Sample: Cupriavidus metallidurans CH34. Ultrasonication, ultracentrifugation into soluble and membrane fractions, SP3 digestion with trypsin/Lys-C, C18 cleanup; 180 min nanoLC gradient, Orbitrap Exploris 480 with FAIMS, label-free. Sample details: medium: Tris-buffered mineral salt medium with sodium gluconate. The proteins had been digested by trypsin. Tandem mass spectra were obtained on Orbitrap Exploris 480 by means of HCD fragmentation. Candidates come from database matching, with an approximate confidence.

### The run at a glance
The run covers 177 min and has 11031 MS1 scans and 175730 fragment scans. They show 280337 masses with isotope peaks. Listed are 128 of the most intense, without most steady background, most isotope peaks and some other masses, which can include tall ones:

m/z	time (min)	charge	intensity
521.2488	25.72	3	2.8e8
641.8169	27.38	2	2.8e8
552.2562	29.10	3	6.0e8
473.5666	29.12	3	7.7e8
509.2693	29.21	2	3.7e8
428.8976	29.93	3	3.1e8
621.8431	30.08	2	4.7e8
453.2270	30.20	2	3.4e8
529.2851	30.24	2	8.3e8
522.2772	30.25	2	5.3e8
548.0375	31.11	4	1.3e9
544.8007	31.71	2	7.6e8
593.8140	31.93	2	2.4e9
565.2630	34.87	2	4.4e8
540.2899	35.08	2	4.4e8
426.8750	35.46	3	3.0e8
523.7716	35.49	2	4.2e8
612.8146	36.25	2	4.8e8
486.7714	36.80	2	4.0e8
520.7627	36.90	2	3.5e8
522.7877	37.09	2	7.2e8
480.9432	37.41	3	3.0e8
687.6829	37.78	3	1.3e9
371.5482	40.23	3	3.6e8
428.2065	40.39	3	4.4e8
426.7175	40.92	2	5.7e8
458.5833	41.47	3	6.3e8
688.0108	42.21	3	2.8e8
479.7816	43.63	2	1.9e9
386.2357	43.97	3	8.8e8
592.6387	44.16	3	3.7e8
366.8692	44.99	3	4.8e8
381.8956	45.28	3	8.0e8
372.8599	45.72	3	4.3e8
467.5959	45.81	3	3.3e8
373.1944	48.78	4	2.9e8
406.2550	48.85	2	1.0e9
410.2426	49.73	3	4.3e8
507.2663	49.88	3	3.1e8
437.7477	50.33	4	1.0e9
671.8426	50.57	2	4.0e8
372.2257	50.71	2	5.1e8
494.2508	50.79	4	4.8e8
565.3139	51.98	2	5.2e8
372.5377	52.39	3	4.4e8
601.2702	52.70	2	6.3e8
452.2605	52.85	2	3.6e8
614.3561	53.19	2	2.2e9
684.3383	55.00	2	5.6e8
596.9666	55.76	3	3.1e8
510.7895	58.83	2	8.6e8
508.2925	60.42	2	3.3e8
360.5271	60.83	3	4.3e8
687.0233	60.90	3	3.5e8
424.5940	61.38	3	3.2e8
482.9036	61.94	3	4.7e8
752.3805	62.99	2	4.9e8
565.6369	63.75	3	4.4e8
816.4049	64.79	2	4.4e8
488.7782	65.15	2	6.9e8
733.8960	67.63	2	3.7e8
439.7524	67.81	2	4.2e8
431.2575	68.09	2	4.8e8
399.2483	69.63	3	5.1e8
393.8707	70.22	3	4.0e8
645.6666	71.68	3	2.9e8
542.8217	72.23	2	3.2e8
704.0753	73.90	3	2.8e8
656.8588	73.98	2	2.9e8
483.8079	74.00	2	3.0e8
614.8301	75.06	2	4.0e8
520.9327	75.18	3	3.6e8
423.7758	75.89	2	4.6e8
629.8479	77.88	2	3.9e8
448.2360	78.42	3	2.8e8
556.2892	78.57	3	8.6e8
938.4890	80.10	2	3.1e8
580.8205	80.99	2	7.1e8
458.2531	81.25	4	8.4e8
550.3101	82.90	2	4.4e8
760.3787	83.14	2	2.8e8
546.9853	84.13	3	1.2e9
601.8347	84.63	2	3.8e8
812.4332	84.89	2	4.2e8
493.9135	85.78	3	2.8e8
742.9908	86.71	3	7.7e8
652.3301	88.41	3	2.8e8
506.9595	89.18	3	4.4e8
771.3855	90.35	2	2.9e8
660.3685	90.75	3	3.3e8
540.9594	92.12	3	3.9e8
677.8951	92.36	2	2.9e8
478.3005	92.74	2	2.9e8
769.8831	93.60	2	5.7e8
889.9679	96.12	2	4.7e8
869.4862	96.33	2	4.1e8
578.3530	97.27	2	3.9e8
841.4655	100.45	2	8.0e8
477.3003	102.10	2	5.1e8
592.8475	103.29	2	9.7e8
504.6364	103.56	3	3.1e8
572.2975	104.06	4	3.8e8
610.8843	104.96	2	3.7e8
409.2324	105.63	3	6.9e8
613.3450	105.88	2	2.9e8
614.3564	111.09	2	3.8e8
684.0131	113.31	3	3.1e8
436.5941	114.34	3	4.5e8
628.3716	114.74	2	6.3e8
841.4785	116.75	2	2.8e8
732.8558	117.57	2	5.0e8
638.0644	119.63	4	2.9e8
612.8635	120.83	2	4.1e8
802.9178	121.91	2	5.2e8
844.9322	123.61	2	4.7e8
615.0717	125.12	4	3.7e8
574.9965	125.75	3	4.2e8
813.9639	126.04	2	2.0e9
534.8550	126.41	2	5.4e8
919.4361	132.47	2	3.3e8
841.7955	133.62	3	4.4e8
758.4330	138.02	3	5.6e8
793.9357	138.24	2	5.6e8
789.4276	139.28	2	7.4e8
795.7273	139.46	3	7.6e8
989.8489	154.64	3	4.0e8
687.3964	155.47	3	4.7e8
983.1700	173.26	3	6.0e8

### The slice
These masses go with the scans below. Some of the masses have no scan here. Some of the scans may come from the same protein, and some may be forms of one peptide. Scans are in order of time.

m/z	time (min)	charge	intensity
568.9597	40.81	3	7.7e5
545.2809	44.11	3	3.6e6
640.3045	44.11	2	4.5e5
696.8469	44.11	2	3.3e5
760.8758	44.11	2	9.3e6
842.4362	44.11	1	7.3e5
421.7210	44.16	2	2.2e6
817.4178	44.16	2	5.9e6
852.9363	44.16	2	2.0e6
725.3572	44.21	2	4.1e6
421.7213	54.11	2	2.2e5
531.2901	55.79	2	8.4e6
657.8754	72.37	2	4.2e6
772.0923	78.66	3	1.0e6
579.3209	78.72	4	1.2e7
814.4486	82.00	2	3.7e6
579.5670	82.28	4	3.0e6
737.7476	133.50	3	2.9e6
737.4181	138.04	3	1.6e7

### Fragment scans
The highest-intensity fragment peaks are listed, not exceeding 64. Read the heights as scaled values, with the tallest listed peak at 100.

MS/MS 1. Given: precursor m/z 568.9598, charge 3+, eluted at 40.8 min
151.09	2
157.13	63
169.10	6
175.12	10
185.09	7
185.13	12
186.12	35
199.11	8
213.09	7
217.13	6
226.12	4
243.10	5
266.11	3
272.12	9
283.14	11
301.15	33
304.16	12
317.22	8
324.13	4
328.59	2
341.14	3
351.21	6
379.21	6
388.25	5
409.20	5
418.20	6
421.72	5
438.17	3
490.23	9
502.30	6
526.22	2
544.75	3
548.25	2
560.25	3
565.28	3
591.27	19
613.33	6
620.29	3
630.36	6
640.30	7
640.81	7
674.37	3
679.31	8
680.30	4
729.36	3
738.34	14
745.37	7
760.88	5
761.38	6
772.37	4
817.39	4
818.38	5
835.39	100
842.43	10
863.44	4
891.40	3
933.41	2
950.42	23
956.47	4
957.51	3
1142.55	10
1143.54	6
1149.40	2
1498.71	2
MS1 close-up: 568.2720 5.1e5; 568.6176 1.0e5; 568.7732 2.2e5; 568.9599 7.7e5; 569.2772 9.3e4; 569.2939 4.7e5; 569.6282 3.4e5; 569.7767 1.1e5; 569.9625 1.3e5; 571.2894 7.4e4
Call: AIAGLHGENPDQNAGIK (confident, 99%)
From: Chaperonin GroEL (groEL, Q1LQS4)
Interpreted peaks: a2 at 157.13, b2 at 185.13, y11 at 1142.55, y8 at 842.43, y3 at 317.22, y12++ at 640.30, y7 at 745.37, int AGLH at 379.21, y6-NH3 at 613.33, y15++ isotope at 761.38, y5 at 502.30, y6 at 630.36, y8++ at 421.72, y15++ at 760.88, y4 at 388.25, b9 at 863.44, int HGE at 324.13, y9 at 956.47, int HGEN at 438.17, int ENP at 341.14, int PDQNA at 526.22

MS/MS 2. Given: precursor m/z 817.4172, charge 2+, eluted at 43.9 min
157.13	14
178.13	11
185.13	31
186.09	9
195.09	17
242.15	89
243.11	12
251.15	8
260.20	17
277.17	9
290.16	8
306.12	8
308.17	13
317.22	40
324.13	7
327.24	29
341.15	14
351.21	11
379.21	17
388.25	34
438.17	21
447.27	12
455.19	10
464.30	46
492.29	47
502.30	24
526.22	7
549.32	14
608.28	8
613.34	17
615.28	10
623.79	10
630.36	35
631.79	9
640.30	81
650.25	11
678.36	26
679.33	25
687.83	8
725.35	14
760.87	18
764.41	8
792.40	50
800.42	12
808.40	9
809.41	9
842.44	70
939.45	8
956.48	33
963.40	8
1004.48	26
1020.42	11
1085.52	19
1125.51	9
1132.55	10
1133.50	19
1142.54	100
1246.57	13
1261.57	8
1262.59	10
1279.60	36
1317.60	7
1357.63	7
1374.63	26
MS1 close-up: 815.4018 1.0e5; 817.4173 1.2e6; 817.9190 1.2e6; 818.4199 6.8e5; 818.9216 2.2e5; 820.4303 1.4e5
Relative to scan 1, this peptide measures about 71.04 Da lighter. Shared peaks include scan 1's y4, y5, y6, y8, y9, y11, y12++ and y15++. Shifted by that mass: that scan's b9 to 792.40 (b8 here).
Call: IAGLHGENPDQNAGIK (confident, 99%)
From: Chaperonin GroEL (groEL, Q1LQS4)
Interpreted peaks: y11 at 1142.54, b3 at 242.15, y12++ at 640.30, y8 at 842.44, b8 at 792.40, b5 at 492.29, a5 at 464.30, y3 at 317.22, y12 at 1279.60, y6 at 630.36, y4 at 388.25, y9 at 956.48, b2 at 185.13, b7 at 678.36, b14 at 1374.63, b10 at 1004.48, y5 at 502.30, int HGEN at 438.17, y10 at 1085.52, y15++ at 760.87, y2 at 260.20, y6-NH3 at 613.34, int HG at 195.09, int AGLH at 379.21, int ENP at 341.15, y14++ at 725.35, b6 at 549.32, a2 at 157.13, int GLH at 308.17, b12 at 1246.57, int QN at 243.11, y12-NH3 at 1262.59, int NPDQ at 455.19, b12-NH3++ at 615.28, b12++ at 623.79, int NA at 186.09, y11-NH3 at 1125.51, y12-NH3++ at 631.79, precursor-H2O++ at 808.40, int LH at 251.15, b14++ at 687.83, int HGE-H2O at 306.12, a8 at 764.41, y9-NH3 at 939.45, int HGE at 324.13, int PDQNA at 526.22, b13 at 1317.60

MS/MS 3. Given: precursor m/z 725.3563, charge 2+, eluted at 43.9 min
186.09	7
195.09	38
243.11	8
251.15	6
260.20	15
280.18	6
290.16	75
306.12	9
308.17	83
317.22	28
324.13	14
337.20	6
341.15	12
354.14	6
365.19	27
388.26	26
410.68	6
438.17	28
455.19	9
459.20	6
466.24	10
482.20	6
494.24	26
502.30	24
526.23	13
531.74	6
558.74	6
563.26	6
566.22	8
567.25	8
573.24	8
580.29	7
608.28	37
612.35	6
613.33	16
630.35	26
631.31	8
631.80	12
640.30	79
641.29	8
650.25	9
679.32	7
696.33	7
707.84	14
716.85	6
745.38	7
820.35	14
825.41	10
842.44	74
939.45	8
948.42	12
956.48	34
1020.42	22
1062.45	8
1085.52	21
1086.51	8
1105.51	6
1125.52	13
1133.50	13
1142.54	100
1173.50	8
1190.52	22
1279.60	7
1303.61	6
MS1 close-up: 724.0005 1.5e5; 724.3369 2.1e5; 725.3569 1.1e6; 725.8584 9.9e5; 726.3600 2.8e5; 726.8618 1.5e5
Relative to scan 2, the neutral mass is about 184.12 Da lighter. Recurring here: scan 2's y5, y6, y8, y9, y10, y11, y12 and y12++. Shifted by that mass: scan 2's b5 to 308.17 (b3 here), b6 to 365.19 (b4 here), b7 to 494.24 (b5 here), b8 to 608.28 (b6 here), b10 to 820.35 (b8 here).
Call: GLHGENPDQNAGIK (confident, 99%)
From: Chaperonin GroEL (groEL, Q1LQS4)
Interpreted peaks: y11 at 1142.54, b3 at 308.17, y12++ at 640.30, b3-H2O at 290.16, y8 at 842.44, int HG at 195.09, b6 at 608.28, y9 at 956.48, int HGEN at 438.17, y3 at 317.22, b4 at 365.19, y4 at 388.26, b5 at 494.24, y6 at 630.35, y5 at 502.30, b12 at 1190.52, y10 at 1085.52, y6-NH3 at 613.33, y2 at 260.20, int HGE at 324.13, b8 at 820.35, y11-NH3 at 1125.52, b11 at 1133.50, int PDQNA at 526.23, b9 at 948.42, int ENP at 341.15, y8-NH3 at 825.41, a5 at 466.24, int NPDQ at 455.19, int HGE-H2O at 306.12, b12-NH3 at 1173.50, b10 at 1062.45, int QN at 243.11, b11++ at 567.25, y9-NH3 at 939.45, a6 at 580.29, int NA at 186.09, y7 at 745.38, y12 at 1279.60, a4 at 337.20, a3 at 280.18, b10++ at 531.74, b13 at 1303.61, y11-NH3++ at 563.26, b8++ at 410.68, int LH at 251.15, b11-NH3++ at 558.74

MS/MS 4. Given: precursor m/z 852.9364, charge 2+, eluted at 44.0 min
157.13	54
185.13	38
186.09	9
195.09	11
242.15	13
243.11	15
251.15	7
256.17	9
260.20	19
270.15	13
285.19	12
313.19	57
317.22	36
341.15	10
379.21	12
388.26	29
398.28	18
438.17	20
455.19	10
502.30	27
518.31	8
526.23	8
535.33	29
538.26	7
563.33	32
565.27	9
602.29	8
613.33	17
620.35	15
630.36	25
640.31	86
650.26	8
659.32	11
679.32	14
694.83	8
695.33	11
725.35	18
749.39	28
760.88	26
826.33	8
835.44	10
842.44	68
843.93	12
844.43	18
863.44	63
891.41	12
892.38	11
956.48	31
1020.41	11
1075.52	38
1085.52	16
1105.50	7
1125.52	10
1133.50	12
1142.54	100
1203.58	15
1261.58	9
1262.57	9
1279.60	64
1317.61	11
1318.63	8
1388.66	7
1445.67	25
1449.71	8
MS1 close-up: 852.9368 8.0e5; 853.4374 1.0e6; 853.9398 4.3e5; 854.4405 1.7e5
Same neutral mass as scan 1, at another charge, but 3 min later. Recurring here: that scan's y4, y5, y6, y8, y9, y11, y12++ and y15++.
Call: AIAGLHGENPDQNAGIK (confident, 99%)
From: Chaperonin GroEL (groEL, Q1LQS4)
Interpreted peaks: y11 at 1142.54, y12++ at 640.31, y8 at 842.44, y12 at 1279.60, b9 at 863.44, b4 at 313.19, a2 at 157.13, b11 at 1075.52, b2 at 185.13, y3 at 317.22, b6 at 563.33, y9 at 956.48, a6 at 535.33, y4 at 388.26, b8 at 749.39, y5 at 502.30, y15++ at 760.88, y6 at 630.36, b15 at 1445.67, int HGEN at 438.17, y2 at 260.20, y14++ at 725.35, precursor-NH3++ at 844.43, y6-NH3 at 613.33, y10 at 1085.52, int QN at 243.11, b12 at 1203.58, b7 at 620.35, int IAG at 242.15, a4 at 285.19, int AGLH at 379.21, precursor-H2O++ at 843.93, b13++ at 659.32, b14++ isotope at 695.33, b13 at 1317.61, int HG at 195.09, a9 at 835.44, int ENP at 341.15, int NPDQ at 455.19, y11-NH3 at 1125.52, y12-H2O at 1261.58, y12-NH3 at 1262.57, b3 at 256.17, int NA at 186.09, b14++ at 694.83, b12++ at 602.29, y14 at 1449.71, int PDQNA at 526.23, b14 at 1388.66, b11++ at 538.26, int LH at 251.15

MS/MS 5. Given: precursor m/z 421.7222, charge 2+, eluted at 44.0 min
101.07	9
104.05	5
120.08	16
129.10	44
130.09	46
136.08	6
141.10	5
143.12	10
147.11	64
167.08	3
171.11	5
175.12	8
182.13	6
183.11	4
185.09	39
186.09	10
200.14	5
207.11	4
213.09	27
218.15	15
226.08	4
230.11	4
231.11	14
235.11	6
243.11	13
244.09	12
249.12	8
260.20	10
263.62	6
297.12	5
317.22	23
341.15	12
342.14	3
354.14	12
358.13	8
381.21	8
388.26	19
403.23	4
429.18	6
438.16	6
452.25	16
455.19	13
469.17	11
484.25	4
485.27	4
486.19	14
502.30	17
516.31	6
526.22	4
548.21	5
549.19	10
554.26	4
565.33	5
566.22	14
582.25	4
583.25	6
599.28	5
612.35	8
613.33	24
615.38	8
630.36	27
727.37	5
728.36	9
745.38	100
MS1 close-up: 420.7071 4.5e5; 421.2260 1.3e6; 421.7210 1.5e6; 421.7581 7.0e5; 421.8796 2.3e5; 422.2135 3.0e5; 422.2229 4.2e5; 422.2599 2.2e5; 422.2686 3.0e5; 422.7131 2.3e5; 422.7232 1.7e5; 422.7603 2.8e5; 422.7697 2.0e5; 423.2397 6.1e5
Compared with scan 3, the neutral mass is about 607.27 Da lighter. Recurring here: scan 3's y2, y3, y4, y5, y6 and y7. Shifted by that mass: that scan's b8 to 213.09 (b2 here), b9 to 341.15 (b3 here), b10 to 455.19 (b4 here), b11 to 526.22 (b5 here), b12 to 583.25 (b6 here).
Call: PDQNAGIK (confident, 99%)
From: Chaperonin GroEL (groEL, Q1LQS4)
Interpreted peaks: y7 at 745.38, y1 at 147.11, y1-NH3 at 130.09, y1-H2O at 129.10, a2 at 185.09, b2 at 213.09, y6 at 630.36, y6-NH3 at 613.33, y3 at 317.22, y4 at 388.26, y5 at 502.30, b6-NH3 at 566.22, b4 at 455.19, int QN at 243.11, b3 at 341.15, int DQ at 244.09, y2 at 260.20, int GI-CO at 143.12, int NA at 186.09, imm. Q at 101.07, y7-NH3 at 728.36, int DQN at 358.13, b6 at 583.25, b4-NH3 at 438.16, int DQNA at 429.18, int GI at 171.11, y7-H2O at 727.37, b5 at 526.22, y5-NH3 at 485.27

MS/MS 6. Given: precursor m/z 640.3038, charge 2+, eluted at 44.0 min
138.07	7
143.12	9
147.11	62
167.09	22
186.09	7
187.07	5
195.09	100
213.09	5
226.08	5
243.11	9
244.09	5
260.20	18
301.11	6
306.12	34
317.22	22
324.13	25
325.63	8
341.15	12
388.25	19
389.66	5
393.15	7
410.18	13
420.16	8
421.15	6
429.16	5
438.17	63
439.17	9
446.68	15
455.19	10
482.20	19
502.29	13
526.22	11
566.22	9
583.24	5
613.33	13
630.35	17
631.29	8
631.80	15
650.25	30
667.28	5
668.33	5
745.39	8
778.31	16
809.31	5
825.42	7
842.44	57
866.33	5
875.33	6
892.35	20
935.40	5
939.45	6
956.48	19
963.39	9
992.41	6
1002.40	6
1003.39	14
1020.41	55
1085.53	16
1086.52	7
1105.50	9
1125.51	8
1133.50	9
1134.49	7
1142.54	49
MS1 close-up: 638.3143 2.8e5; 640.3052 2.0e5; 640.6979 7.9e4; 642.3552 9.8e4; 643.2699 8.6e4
Against scan 3, this peptide measures about 170.11 Da lighter. Recurring here: that scan's y4, y5, y6, y7, y8, y9, y10 and y11. Shifted by that mass, divided by the ion's charge: that scan's b4 to 195.09 (b2 here), b5 to 324.13 (b3 here), b6 to 438.17 (b4 here), b8 to 650.25 (b6 here), b8++ to 325.63 (b6++ here).
Call: HGENPDQNAGIK (confident, 99%)
From: Chaperonin GroEL (groEL, Q1LQS4)
Interpreted peaks: b2 at 195.09, b4 at 438.17, y1 at 147.11, y8 at 842.44, b10 at 1020.41, y11 at 1142.54, b3-H2O at 306.12, b6 at 650.25, b3 at 324.13, y3 at 317.22, a2 at 167.09, b8 at 892.35, y4 at 388.25, y9 at 956.48, b9++ at 482.20, y2 at 260.20, y6 at 630.35, y10 at 1085.53, b7 at 778.31, precursor-NH3++ at 631.80, b8++ at 446.68, b10-NH3 at 1003.39, y6-NH3 at 613.33, y5 at 502.29, a4 at 410.18, int ENP at 341.15, int PDQNA at 526.22, int NPDQ at 455.19, int QN at 243.11, b9 at 963.39, b11 at 1133.50, a11 at 1105.50, b4-H2O at 420.16, b6++ at 325.63, y11-NH3 at 1125.51, y7 at 745.39, int NA at 186.09, int GEN at 301.11, y9-NH3 at 939.45, b4-NH3 at 421.15, a10 at 992.41, b10-H2O at 1002.40, b8-NH3 at 875.33, a9 at 935.40, b7++ at 389.66, int GE at 187.07, int EN at 244.09, int PDQNAG at 583.24, int EN-H2O at 226.08, int PD at 213.09

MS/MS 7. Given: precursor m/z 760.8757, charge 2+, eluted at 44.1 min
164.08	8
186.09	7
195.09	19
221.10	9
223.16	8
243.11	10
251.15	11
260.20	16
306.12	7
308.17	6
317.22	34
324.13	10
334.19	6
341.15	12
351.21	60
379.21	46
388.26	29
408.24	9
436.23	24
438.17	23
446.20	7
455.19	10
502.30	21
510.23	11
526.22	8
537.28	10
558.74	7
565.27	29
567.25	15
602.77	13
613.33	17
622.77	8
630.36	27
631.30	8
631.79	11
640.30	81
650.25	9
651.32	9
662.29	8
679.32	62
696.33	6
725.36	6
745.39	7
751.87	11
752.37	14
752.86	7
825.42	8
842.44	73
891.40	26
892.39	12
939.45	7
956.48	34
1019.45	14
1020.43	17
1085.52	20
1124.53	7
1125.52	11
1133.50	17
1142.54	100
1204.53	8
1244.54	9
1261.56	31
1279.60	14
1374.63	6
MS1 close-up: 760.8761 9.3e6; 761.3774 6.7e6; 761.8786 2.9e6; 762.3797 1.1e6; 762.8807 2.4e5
Compared with scan 3, this peptide measures about 71.04 Da heavier. Shared peaks include that scan's y6, y7, y8, y9, y10, y11, y12 and y12++. Moved by the same mass: that scan's b3 to 379.21 (b4 here), b4 to 436.23 (b5 here), b5 to 565.27 (b6 here), b6 to 679.32 (b7 here), b8 to 891.40 (b9 here).
Call: AGLHGENPDQNAGIK (confident, 99%)
From: Chaperonin GroEL (groEL, Q1LQS4)
Interpreted peaks: y11 at 1142.54, y12++ at 640.30, y8 at 842.44, b7 at 679.32, a4 at 351.21, b4 at 379.21, y3 at 317.22, y9 at 956.48, b13 at 1261.56, b6 at 565.27, y4 at 388.26, y6 at 630.36, b9 at 891.40, b5 at 436.23, int HGEN at 438.17, y5 at 502.30, y10 at 1085.52, int HG at 195.09, y6-NH3 at 613.33, b11 at 1133.50, y2 at 260.20, b11++ at 567.25, y12 at 1279.60, precursor-H2O++ isotope at 752.37, b10 at 1019.45, b12++ at 602.77, int ENP at 341.15, int LH at 251.15, y12-NH3++ at 631.79, y11-NH3 at 1125.52, precursor-H2O++ at 751.87, b10++ at 510.23, int NPDQ at 455.19, a6 at 537.28, int QN at 243.11, int HGE at 324.13, b13-NH3 at 1244.54, a5 at 408.24, a7 at 651.32, b7-NH3 at 662.29, b13-NH3++ at 622.77, b12 at 1204.53, int PDQNA at 526.22, int LH-CO at 223.16, y8-NH3 at 825.42, y12-H2O++ at 631.30, b11-NH3++ at 558.74, int NA at 186.09, int HGE-H2O at 306.12, y11-H2O at 1124.53, b9++ at 446.20, y7 at 745.39, y9-NH3 at 939.45, int GLH at 308.17, y14++ at 725.36, b14 at 1374.63

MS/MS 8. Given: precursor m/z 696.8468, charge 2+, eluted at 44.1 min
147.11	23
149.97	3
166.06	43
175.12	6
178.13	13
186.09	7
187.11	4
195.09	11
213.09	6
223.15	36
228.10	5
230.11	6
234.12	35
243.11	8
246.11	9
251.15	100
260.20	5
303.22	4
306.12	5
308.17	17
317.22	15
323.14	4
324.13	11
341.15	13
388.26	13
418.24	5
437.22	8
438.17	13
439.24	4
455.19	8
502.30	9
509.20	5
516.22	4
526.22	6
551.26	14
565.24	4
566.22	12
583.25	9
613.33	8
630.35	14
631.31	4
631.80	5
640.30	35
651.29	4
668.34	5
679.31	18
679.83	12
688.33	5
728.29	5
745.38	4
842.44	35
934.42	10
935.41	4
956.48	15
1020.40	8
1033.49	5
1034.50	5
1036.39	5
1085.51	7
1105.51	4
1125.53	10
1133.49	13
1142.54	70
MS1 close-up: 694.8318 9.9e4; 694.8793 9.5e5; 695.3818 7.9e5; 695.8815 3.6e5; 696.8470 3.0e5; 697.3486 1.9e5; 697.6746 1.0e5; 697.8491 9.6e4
Relative to scan 3, the neutral mass is about 57.02 Da lighter. Shared peaks include that scan's y5, y6, y7, y8, y9, y10, y11 and y12++. Shifted by that mass: that scan's b3 to 251.15 (b2 here), b4 to 308.17 (b3 here), b5 to 437.22 (b4 here), b6 to 551.26 (b5 here), b12 to 1133.49 (b11 here).
Call: LHGENPDQNAGIK (confident, 99%)
From: Chaperonin GroEL (groEL, Q1LQS4)
Interpreted peaks: b2 at 251.15, y11 at 1142.54, a2 at 223.15, y8 at 842.44, y12++ at 640.30, y1 at 147.11, b3 at 308.17, y9 at 956.48, y3 at 317.22, y6 at 630.35, b5 at 551.26, int HGEN at 438.17, y4 at 388.26, int ENP at 341.15, b11 at 1133.49, int HGE at 324.13, int HG at 195.09, y5 at 502.30, b4 at 437.22, y6-NH3 at 613.33, int NPDQ at 455.19, int QN at 243.11, y10 at 1085.51, int NA at 186.09, int PD at 213.09, int HGE-H2O at 306.12, y12-NH3++ at 631.80, y2 at 260.20, precursor-NH3++ at 688.33, a11 at 1105.51, y7 at 745.38

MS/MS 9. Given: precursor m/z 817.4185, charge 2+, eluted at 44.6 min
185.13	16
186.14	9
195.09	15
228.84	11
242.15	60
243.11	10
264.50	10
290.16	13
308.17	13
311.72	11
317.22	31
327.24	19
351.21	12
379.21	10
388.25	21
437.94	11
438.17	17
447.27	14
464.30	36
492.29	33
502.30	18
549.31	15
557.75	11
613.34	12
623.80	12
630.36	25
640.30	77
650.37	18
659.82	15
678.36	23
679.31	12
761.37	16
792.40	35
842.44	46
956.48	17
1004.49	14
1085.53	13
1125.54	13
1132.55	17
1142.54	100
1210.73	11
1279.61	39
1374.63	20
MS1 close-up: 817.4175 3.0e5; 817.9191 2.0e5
The same precursor as scan 2. Shared peaks include scan 2's y5, y6, y8, y9, y10, y11, y12 and y12++.
Call: IAGLHGENPDQNAGIK (confident, 99%)
From: Chaperonin GroEL (groEL, Q1LQS4)
Interpreted peaks: y11 at 1142.54, y12++ at 640.30, b3 at 242.15, y8 at 842.44, y12 at 1279.61, a5 at 464.30, b8 at 792.40, b5 at 492.29, y3 at 317.22, y6 at 630.36, b7 at 678.36, y4 at 388.25, b14 at 1374.63, y5 at 502.30, y9 at 956.48, b11 at 1132.55, int HGEN at 438.17, b2 at 185.13, b6 at 549.31, int HG at 195.09, b10 at 1004.49, int GLH at 308.17, y10 at 1085.53, y11-NH3 at 1125.54, y6-NH3 at 613.34, b14-NH3++ at 679.31, b12++ at 623.80, int QN at 243.11, int AGLH at 379.21

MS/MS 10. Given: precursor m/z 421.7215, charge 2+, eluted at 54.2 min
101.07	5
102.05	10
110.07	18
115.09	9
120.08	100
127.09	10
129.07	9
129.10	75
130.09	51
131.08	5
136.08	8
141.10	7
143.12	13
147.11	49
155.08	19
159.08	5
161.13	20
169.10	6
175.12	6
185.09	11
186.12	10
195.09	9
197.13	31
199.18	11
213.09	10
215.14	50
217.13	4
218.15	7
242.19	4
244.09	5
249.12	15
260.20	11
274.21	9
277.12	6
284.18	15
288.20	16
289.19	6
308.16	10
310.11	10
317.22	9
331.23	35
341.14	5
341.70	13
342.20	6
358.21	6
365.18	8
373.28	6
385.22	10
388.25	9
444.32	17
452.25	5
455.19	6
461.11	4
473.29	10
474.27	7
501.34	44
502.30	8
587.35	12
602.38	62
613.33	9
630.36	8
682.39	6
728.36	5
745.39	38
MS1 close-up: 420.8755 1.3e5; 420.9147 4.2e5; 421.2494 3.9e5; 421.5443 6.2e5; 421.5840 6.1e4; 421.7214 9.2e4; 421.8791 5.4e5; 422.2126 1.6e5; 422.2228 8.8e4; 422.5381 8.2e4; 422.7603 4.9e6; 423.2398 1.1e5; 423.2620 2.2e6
Same precursor as scan 5, but 10 min later. Shared peaks include that scan's b4, y1, y2, y3, y4, y5, y6 and y7.
Call: PDQNAGIK (confident, 99%)
From: Chaperonin GroEL (groEL, Q1LQS4)
Interpreted peaks: y1-H2O at 129.10, y1-NH3 at 130.09, y1 at 147.11, y7 at 745.39, a2 at 185.09, y2 at 260.20, b2 at 213.09, y6-NH3 at 613.33, y3 at 317.22, y4 at 388.25, y5 at 502.30, y6 at 630.36, b4 at 455.19, b3 at 341.14, y7-NH3 at 728.36, imm. Q at 101.07, y2-H2O at 242.19

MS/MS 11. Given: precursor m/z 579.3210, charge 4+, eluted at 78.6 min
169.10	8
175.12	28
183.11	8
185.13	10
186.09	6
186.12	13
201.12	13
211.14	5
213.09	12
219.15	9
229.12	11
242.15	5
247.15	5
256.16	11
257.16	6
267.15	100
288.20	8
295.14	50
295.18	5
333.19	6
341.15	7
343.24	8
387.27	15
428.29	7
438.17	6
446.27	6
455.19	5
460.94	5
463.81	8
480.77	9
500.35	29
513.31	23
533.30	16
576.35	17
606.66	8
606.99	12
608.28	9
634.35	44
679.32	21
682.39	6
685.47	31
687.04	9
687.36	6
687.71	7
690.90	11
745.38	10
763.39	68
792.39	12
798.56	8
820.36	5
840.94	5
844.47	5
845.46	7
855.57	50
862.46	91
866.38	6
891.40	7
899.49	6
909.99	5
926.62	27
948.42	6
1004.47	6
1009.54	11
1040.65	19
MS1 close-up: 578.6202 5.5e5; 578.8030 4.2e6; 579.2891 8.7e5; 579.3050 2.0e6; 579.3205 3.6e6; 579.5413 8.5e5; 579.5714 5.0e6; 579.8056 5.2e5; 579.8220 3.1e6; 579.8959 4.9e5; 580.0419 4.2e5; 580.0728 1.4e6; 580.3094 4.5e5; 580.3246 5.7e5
Call: AAIAGLHGENPDQNAGIK(cam)IVLR (probable, 90%)
From: Chaperonin GroEL (groEL, Q1LQS4)
Interpreted peaks: y7 at 855.57, y5 at 685.47, y4 at 500.35, y1 at 175.12, y8 at 926.62, y9 at 1040.65, y10-NH3++ at 576.35, y3 at 387.27, y16+++ isotope at 606.99, b3 at 256.16, y12++ at 690.90, y19+++ at 687.04, y8++ at 463.81, y5++ at 343.24, y2 at 288.20, y16+++ at 606.66, y6 at 798.56, y7++ at 428.29, int ENP at 341.15, y12-NH3++ at 682.39, y12+++ at 460.94, int IAG at 242.15, y15++ at 840.94

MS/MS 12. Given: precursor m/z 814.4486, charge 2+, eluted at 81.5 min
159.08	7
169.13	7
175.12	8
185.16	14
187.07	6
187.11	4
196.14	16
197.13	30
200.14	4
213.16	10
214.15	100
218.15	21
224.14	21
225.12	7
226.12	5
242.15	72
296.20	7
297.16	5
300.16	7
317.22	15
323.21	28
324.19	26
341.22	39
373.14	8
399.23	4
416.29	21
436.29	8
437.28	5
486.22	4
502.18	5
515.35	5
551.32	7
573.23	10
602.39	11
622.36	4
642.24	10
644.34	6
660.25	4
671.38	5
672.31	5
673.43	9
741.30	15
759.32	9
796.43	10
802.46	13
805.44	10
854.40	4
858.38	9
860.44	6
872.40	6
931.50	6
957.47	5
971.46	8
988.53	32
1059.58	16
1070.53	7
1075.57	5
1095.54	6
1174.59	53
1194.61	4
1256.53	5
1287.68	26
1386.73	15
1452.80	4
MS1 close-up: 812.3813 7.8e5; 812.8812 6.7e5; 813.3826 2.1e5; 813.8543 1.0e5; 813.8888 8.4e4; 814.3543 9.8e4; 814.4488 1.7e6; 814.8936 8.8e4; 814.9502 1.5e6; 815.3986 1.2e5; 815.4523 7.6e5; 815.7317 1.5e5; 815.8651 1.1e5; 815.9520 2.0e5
Call: QIVLN(deam)AGEEASVVVAK (confident, 99%)
From: Chaperonin GroEL (groEL, Q1LQS4)
Interpreted peaks: a2 at 214.15, b2 at 242.15, y12 at 1174.59, b3 at 341.22, y10 at 988.53, b3-H2O at 323.21, b3-NH3 at 324.19, y13 at 1287.68, y4 at 416.29, y2 at 218.15, b2-H2O at 224.14, y11 at 1059.58, y3 at 317.22, y14 at 1386.73, int IV-CO at 185.16, y8 at 802.46, y6 at 602.39, precursor-H2O++ at 805.44, int IV at 213.16, y7 at 673.43, b4-H2O at 436.29, int N(deam)AGE at 373.14, b5-H2O at 551.32, b2-NH3 at 225.12, int AS at 159.08, int LN(deam)A at 300.16, y9 at 931.50, b11-H2O at 1095.54, y13++ at 644.34, int N(deam)A at 187.07, y5 at 515.35, b4-NH3 at 437.28, int VLN(deam)A at 399.23, y2-H2O at 200.14, b6-H2O at 622.36, b12-H2O at 1194.61

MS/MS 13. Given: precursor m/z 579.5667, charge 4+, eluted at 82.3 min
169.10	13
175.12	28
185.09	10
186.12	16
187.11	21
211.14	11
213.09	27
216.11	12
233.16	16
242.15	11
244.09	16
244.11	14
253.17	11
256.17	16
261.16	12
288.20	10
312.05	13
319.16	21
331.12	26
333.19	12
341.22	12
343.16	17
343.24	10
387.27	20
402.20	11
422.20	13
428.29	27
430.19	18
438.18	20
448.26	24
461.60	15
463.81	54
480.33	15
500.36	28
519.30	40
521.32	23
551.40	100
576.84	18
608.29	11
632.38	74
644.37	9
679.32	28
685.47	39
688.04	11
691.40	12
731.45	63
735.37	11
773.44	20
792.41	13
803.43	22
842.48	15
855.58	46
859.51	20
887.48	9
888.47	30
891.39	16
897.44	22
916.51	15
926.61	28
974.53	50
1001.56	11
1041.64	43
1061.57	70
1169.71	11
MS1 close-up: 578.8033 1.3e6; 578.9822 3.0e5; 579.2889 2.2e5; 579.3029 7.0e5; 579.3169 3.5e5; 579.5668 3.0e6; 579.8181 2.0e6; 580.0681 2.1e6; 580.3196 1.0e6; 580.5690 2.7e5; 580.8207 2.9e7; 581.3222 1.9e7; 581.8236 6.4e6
Call: AAIAGLHGENPDQNAGIK(cm)IVLR (unlikely, 35%); something else (likely, 65%)
From: Chaperonin GroEL (groEL, Q1LQS4), if the peptide is right
Interpreted peaks: y9 at 1041.64, y4 at 500.36, y1 at 175.12, y9++ at 521.32, y3 at 387.27, y10-NH3++ at 576.84, b3 at 256.17, b8 at 691.40, y10 at 1169.71, y2 at 288.20

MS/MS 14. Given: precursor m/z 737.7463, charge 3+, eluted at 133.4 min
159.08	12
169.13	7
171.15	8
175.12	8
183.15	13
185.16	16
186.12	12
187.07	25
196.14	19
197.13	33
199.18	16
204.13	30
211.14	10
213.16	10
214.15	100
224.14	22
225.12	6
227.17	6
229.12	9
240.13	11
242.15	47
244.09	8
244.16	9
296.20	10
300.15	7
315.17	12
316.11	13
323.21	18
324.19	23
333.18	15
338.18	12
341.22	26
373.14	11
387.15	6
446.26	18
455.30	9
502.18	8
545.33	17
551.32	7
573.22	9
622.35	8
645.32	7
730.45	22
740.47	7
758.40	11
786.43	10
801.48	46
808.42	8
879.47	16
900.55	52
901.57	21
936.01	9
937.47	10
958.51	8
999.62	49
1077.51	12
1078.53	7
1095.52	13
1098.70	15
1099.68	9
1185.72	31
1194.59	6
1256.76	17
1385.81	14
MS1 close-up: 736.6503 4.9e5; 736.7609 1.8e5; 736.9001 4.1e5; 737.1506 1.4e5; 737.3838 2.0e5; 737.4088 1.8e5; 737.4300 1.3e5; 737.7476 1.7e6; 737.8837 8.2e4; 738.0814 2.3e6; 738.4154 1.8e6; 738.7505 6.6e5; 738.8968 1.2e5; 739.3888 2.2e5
Call: QIVLNAGEEASVVVAK(cm)VIEGK (unlikely, 35%); something else (likely, 65%)
From: Chaperonin GroEL (groEL, Q1LQS4), if the peptide is right
Interpreted peaks: a2 at 214.15, b2 at 242.15, y2 at 204.13, b3 at 341.22, b3-NH3 at 324.19, b2-H2O at 224.14, y4 at 446.26, b3-H2O at 323.21, y5 at 545.33, y17++ at 879.47, y3 at 333.18, int GEE at 316.11, b11-NH3 at 1095.52, y2-H2O at 186.12, y3-H2O at 315.17, b9-NH3 at 937.47, y18++ at 936.01, y10 at 1099.68, b8-NH3 at 808.42, b6-NH3 at 622.35, b5-NH3 at 551.32, int IEG at 300.15, b2-NH3 at 225.12, int AGEE at 387.15, b12-NH3 at 1194.59

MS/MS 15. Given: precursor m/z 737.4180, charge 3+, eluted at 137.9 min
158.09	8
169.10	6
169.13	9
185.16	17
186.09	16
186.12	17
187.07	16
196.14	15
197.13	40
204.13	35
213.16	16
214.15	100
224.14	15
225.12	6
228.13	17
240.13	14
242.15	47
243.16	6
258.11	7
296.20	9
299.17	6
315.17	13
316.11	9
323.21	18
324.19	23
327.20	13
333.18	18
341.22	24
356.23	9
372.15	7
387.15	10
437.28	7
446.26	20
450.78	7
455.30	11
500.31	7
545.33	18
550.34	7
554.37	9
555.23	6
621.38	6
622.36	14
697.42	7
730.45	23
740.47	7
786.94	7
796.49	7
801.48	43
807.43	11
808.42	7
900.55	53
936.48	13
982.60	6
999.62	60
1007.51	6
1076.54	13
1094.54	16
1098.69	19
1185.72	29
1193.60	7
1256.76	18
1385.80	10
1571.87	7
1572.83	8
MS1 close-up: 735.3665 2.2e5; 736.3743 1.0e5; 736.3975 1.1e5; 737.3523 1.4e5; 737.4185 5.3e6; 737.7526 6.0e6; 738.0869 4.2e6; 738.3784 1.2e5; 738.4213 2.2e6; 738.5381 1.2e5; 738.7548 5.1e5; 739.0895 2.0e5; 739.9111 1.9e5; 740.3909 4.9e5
Call: QIVLNAGEEASVVVAK(cam)VIEGK (probable, 90%)
From: Chaperonin GroEL (groEL, Q1LQS4)
Interpreted peaks: a2 at 214.15, y9 at 999.62, y8 at 900.55, b2 at 242.15, y7 at 801.48, y2 at 204.13, y11 at 1185.72, b3 at 341.22, y6 at 730.45, b3-NH3 at 324.19, y4 at 446.26, y10 at 1098.69, y5 at 545.33, b3-H2O at 323.21, y12 at 1256.76, y3 at 333.18, int IV-CO at 185.16, int LN at 228.13, y2-H2O at 186.12, int GE at 187.07, int NA at 186.09, int IV at 213.16, b11-H2O at 1094.54, b2-H2O at 224.14, b6-NH3 at 622.36, int VLN at 327.20, b9-H2O at 936.48, y3-H2O at 315.17, b8-H2O at 807.43, y13 at 1385.80, int GEE at 316.11, int VAK(cam) at 356.23, int NA-CO at 158.09, int AGE at 258.11, y8++ at 450.78, y9++ at 500.31, y15 at 1571.87, int NAGE at 372.15, b4-NH3 at 437.28, b5-H2O at 550.34, b8-NH3 at 808.42, b2-NH3 at 225.12, b6-H2O at 621.38, int LNA at 299.17, b10-H2O at 1007.51, y9-NH3 at 982.60

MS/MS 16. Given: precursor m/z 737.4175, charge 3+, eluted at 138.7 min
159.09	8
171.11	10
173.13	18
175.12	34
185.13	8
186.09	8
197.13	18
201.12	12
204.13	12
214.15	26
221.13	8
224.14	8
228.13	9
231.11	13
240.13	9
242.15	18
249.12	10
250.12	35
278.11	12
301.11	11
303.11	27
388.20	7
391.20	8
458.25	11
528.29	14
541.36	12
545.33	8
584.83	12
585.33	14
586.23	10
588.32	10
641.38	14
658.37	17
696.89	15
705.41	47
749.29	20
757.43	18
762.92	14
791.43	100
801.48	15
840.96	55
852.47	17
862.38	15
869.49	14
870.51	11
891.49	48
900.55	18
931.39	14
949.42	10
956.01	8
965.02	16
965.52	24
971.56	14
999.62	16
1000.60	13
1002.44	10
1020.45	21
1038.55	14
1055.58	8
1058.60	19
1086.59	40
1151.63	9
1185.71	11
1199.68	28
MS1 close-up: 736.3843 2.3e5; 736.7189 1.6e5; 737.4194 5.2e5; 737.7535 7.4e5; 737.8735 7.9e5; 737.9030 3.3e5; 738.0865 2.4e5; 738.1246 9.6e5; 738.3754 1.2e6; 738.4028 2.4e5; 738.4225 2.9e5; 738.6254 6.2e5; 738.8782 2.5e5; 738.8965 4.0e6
Call: QIVLNAGEEASVVVAK(cam)VIEGK (possible, 40%); something else (possible, 60%)
From: Chaperonin GroEL (groEL, Q1LQS4), if the peptide is right
Interpreted peaks: a2 at 214.15, b2 at 242.15, y8 at 900.55, y9 at 999.62, y7 at 801.48, y2 at 204.13, y11 at 1185.71, b2-H2O at 224.14, y5 at 545.33

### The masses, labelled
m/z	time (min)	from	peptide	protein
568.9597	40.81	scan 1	AIAGLHGENPDQNAGIK	groEL
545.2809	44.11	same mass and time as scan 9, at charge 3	IAGLHGENPDQNAGIK	groEL
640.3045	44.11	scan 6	HGENPDQNAGIK	groEL
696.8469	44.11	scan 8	LHGENPDQNAGIK	groEL
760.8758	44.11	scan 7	AGLHGENPDQNAGIK	groEL
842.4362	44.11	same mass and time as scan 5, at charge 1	PDQNAGIK	groEL
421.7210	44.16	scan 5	PDQNAGIK	groEL
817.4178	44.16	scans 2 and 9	IAGLHGENPDQNAGIK	groEL
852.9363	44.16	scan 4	AIAGLHGENPDQNAGIK	groEL
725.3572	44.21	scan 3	GLHGENPDQNAGIK	groEL
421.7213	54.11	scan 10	PDQNAGIK	groEL
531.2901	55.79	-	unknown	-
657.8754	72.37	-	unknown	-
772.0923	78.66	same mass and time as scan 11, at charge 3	AAIAGLHGENPDQNAGIK(cam)IVLR	groEL
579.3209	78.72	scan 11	AAIAGLHGENPDQNAGIK(cam)IVLR	groEL
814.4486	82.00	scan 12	QIVLN(deam)AGEEASVVVAK	groEL
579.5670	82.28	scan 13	AAIAGLHGENPDQNAGIK(cm)IVLR (only a guess)	groEL, if the peptide is right
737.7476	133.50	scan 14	QIVLNAGEEASVVVAK(cm)VIEGK (only a guess)	groEL, if the peptide is right
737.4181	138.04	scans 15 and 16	QIVLNAGEEASVVVAK(cam)VIEGK	groEL

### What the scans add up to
- Scans 1, 2, 3, 4, 5, 6, 7, 8, 9, 10, 11, 12 and 15: 10 peptides of Chaperonin GroEL (groEL, Q1LQS4). These scans cover residues 424-445 and 453-473 of its 547 residues. Scans 13, 14 and 16 may belong here too.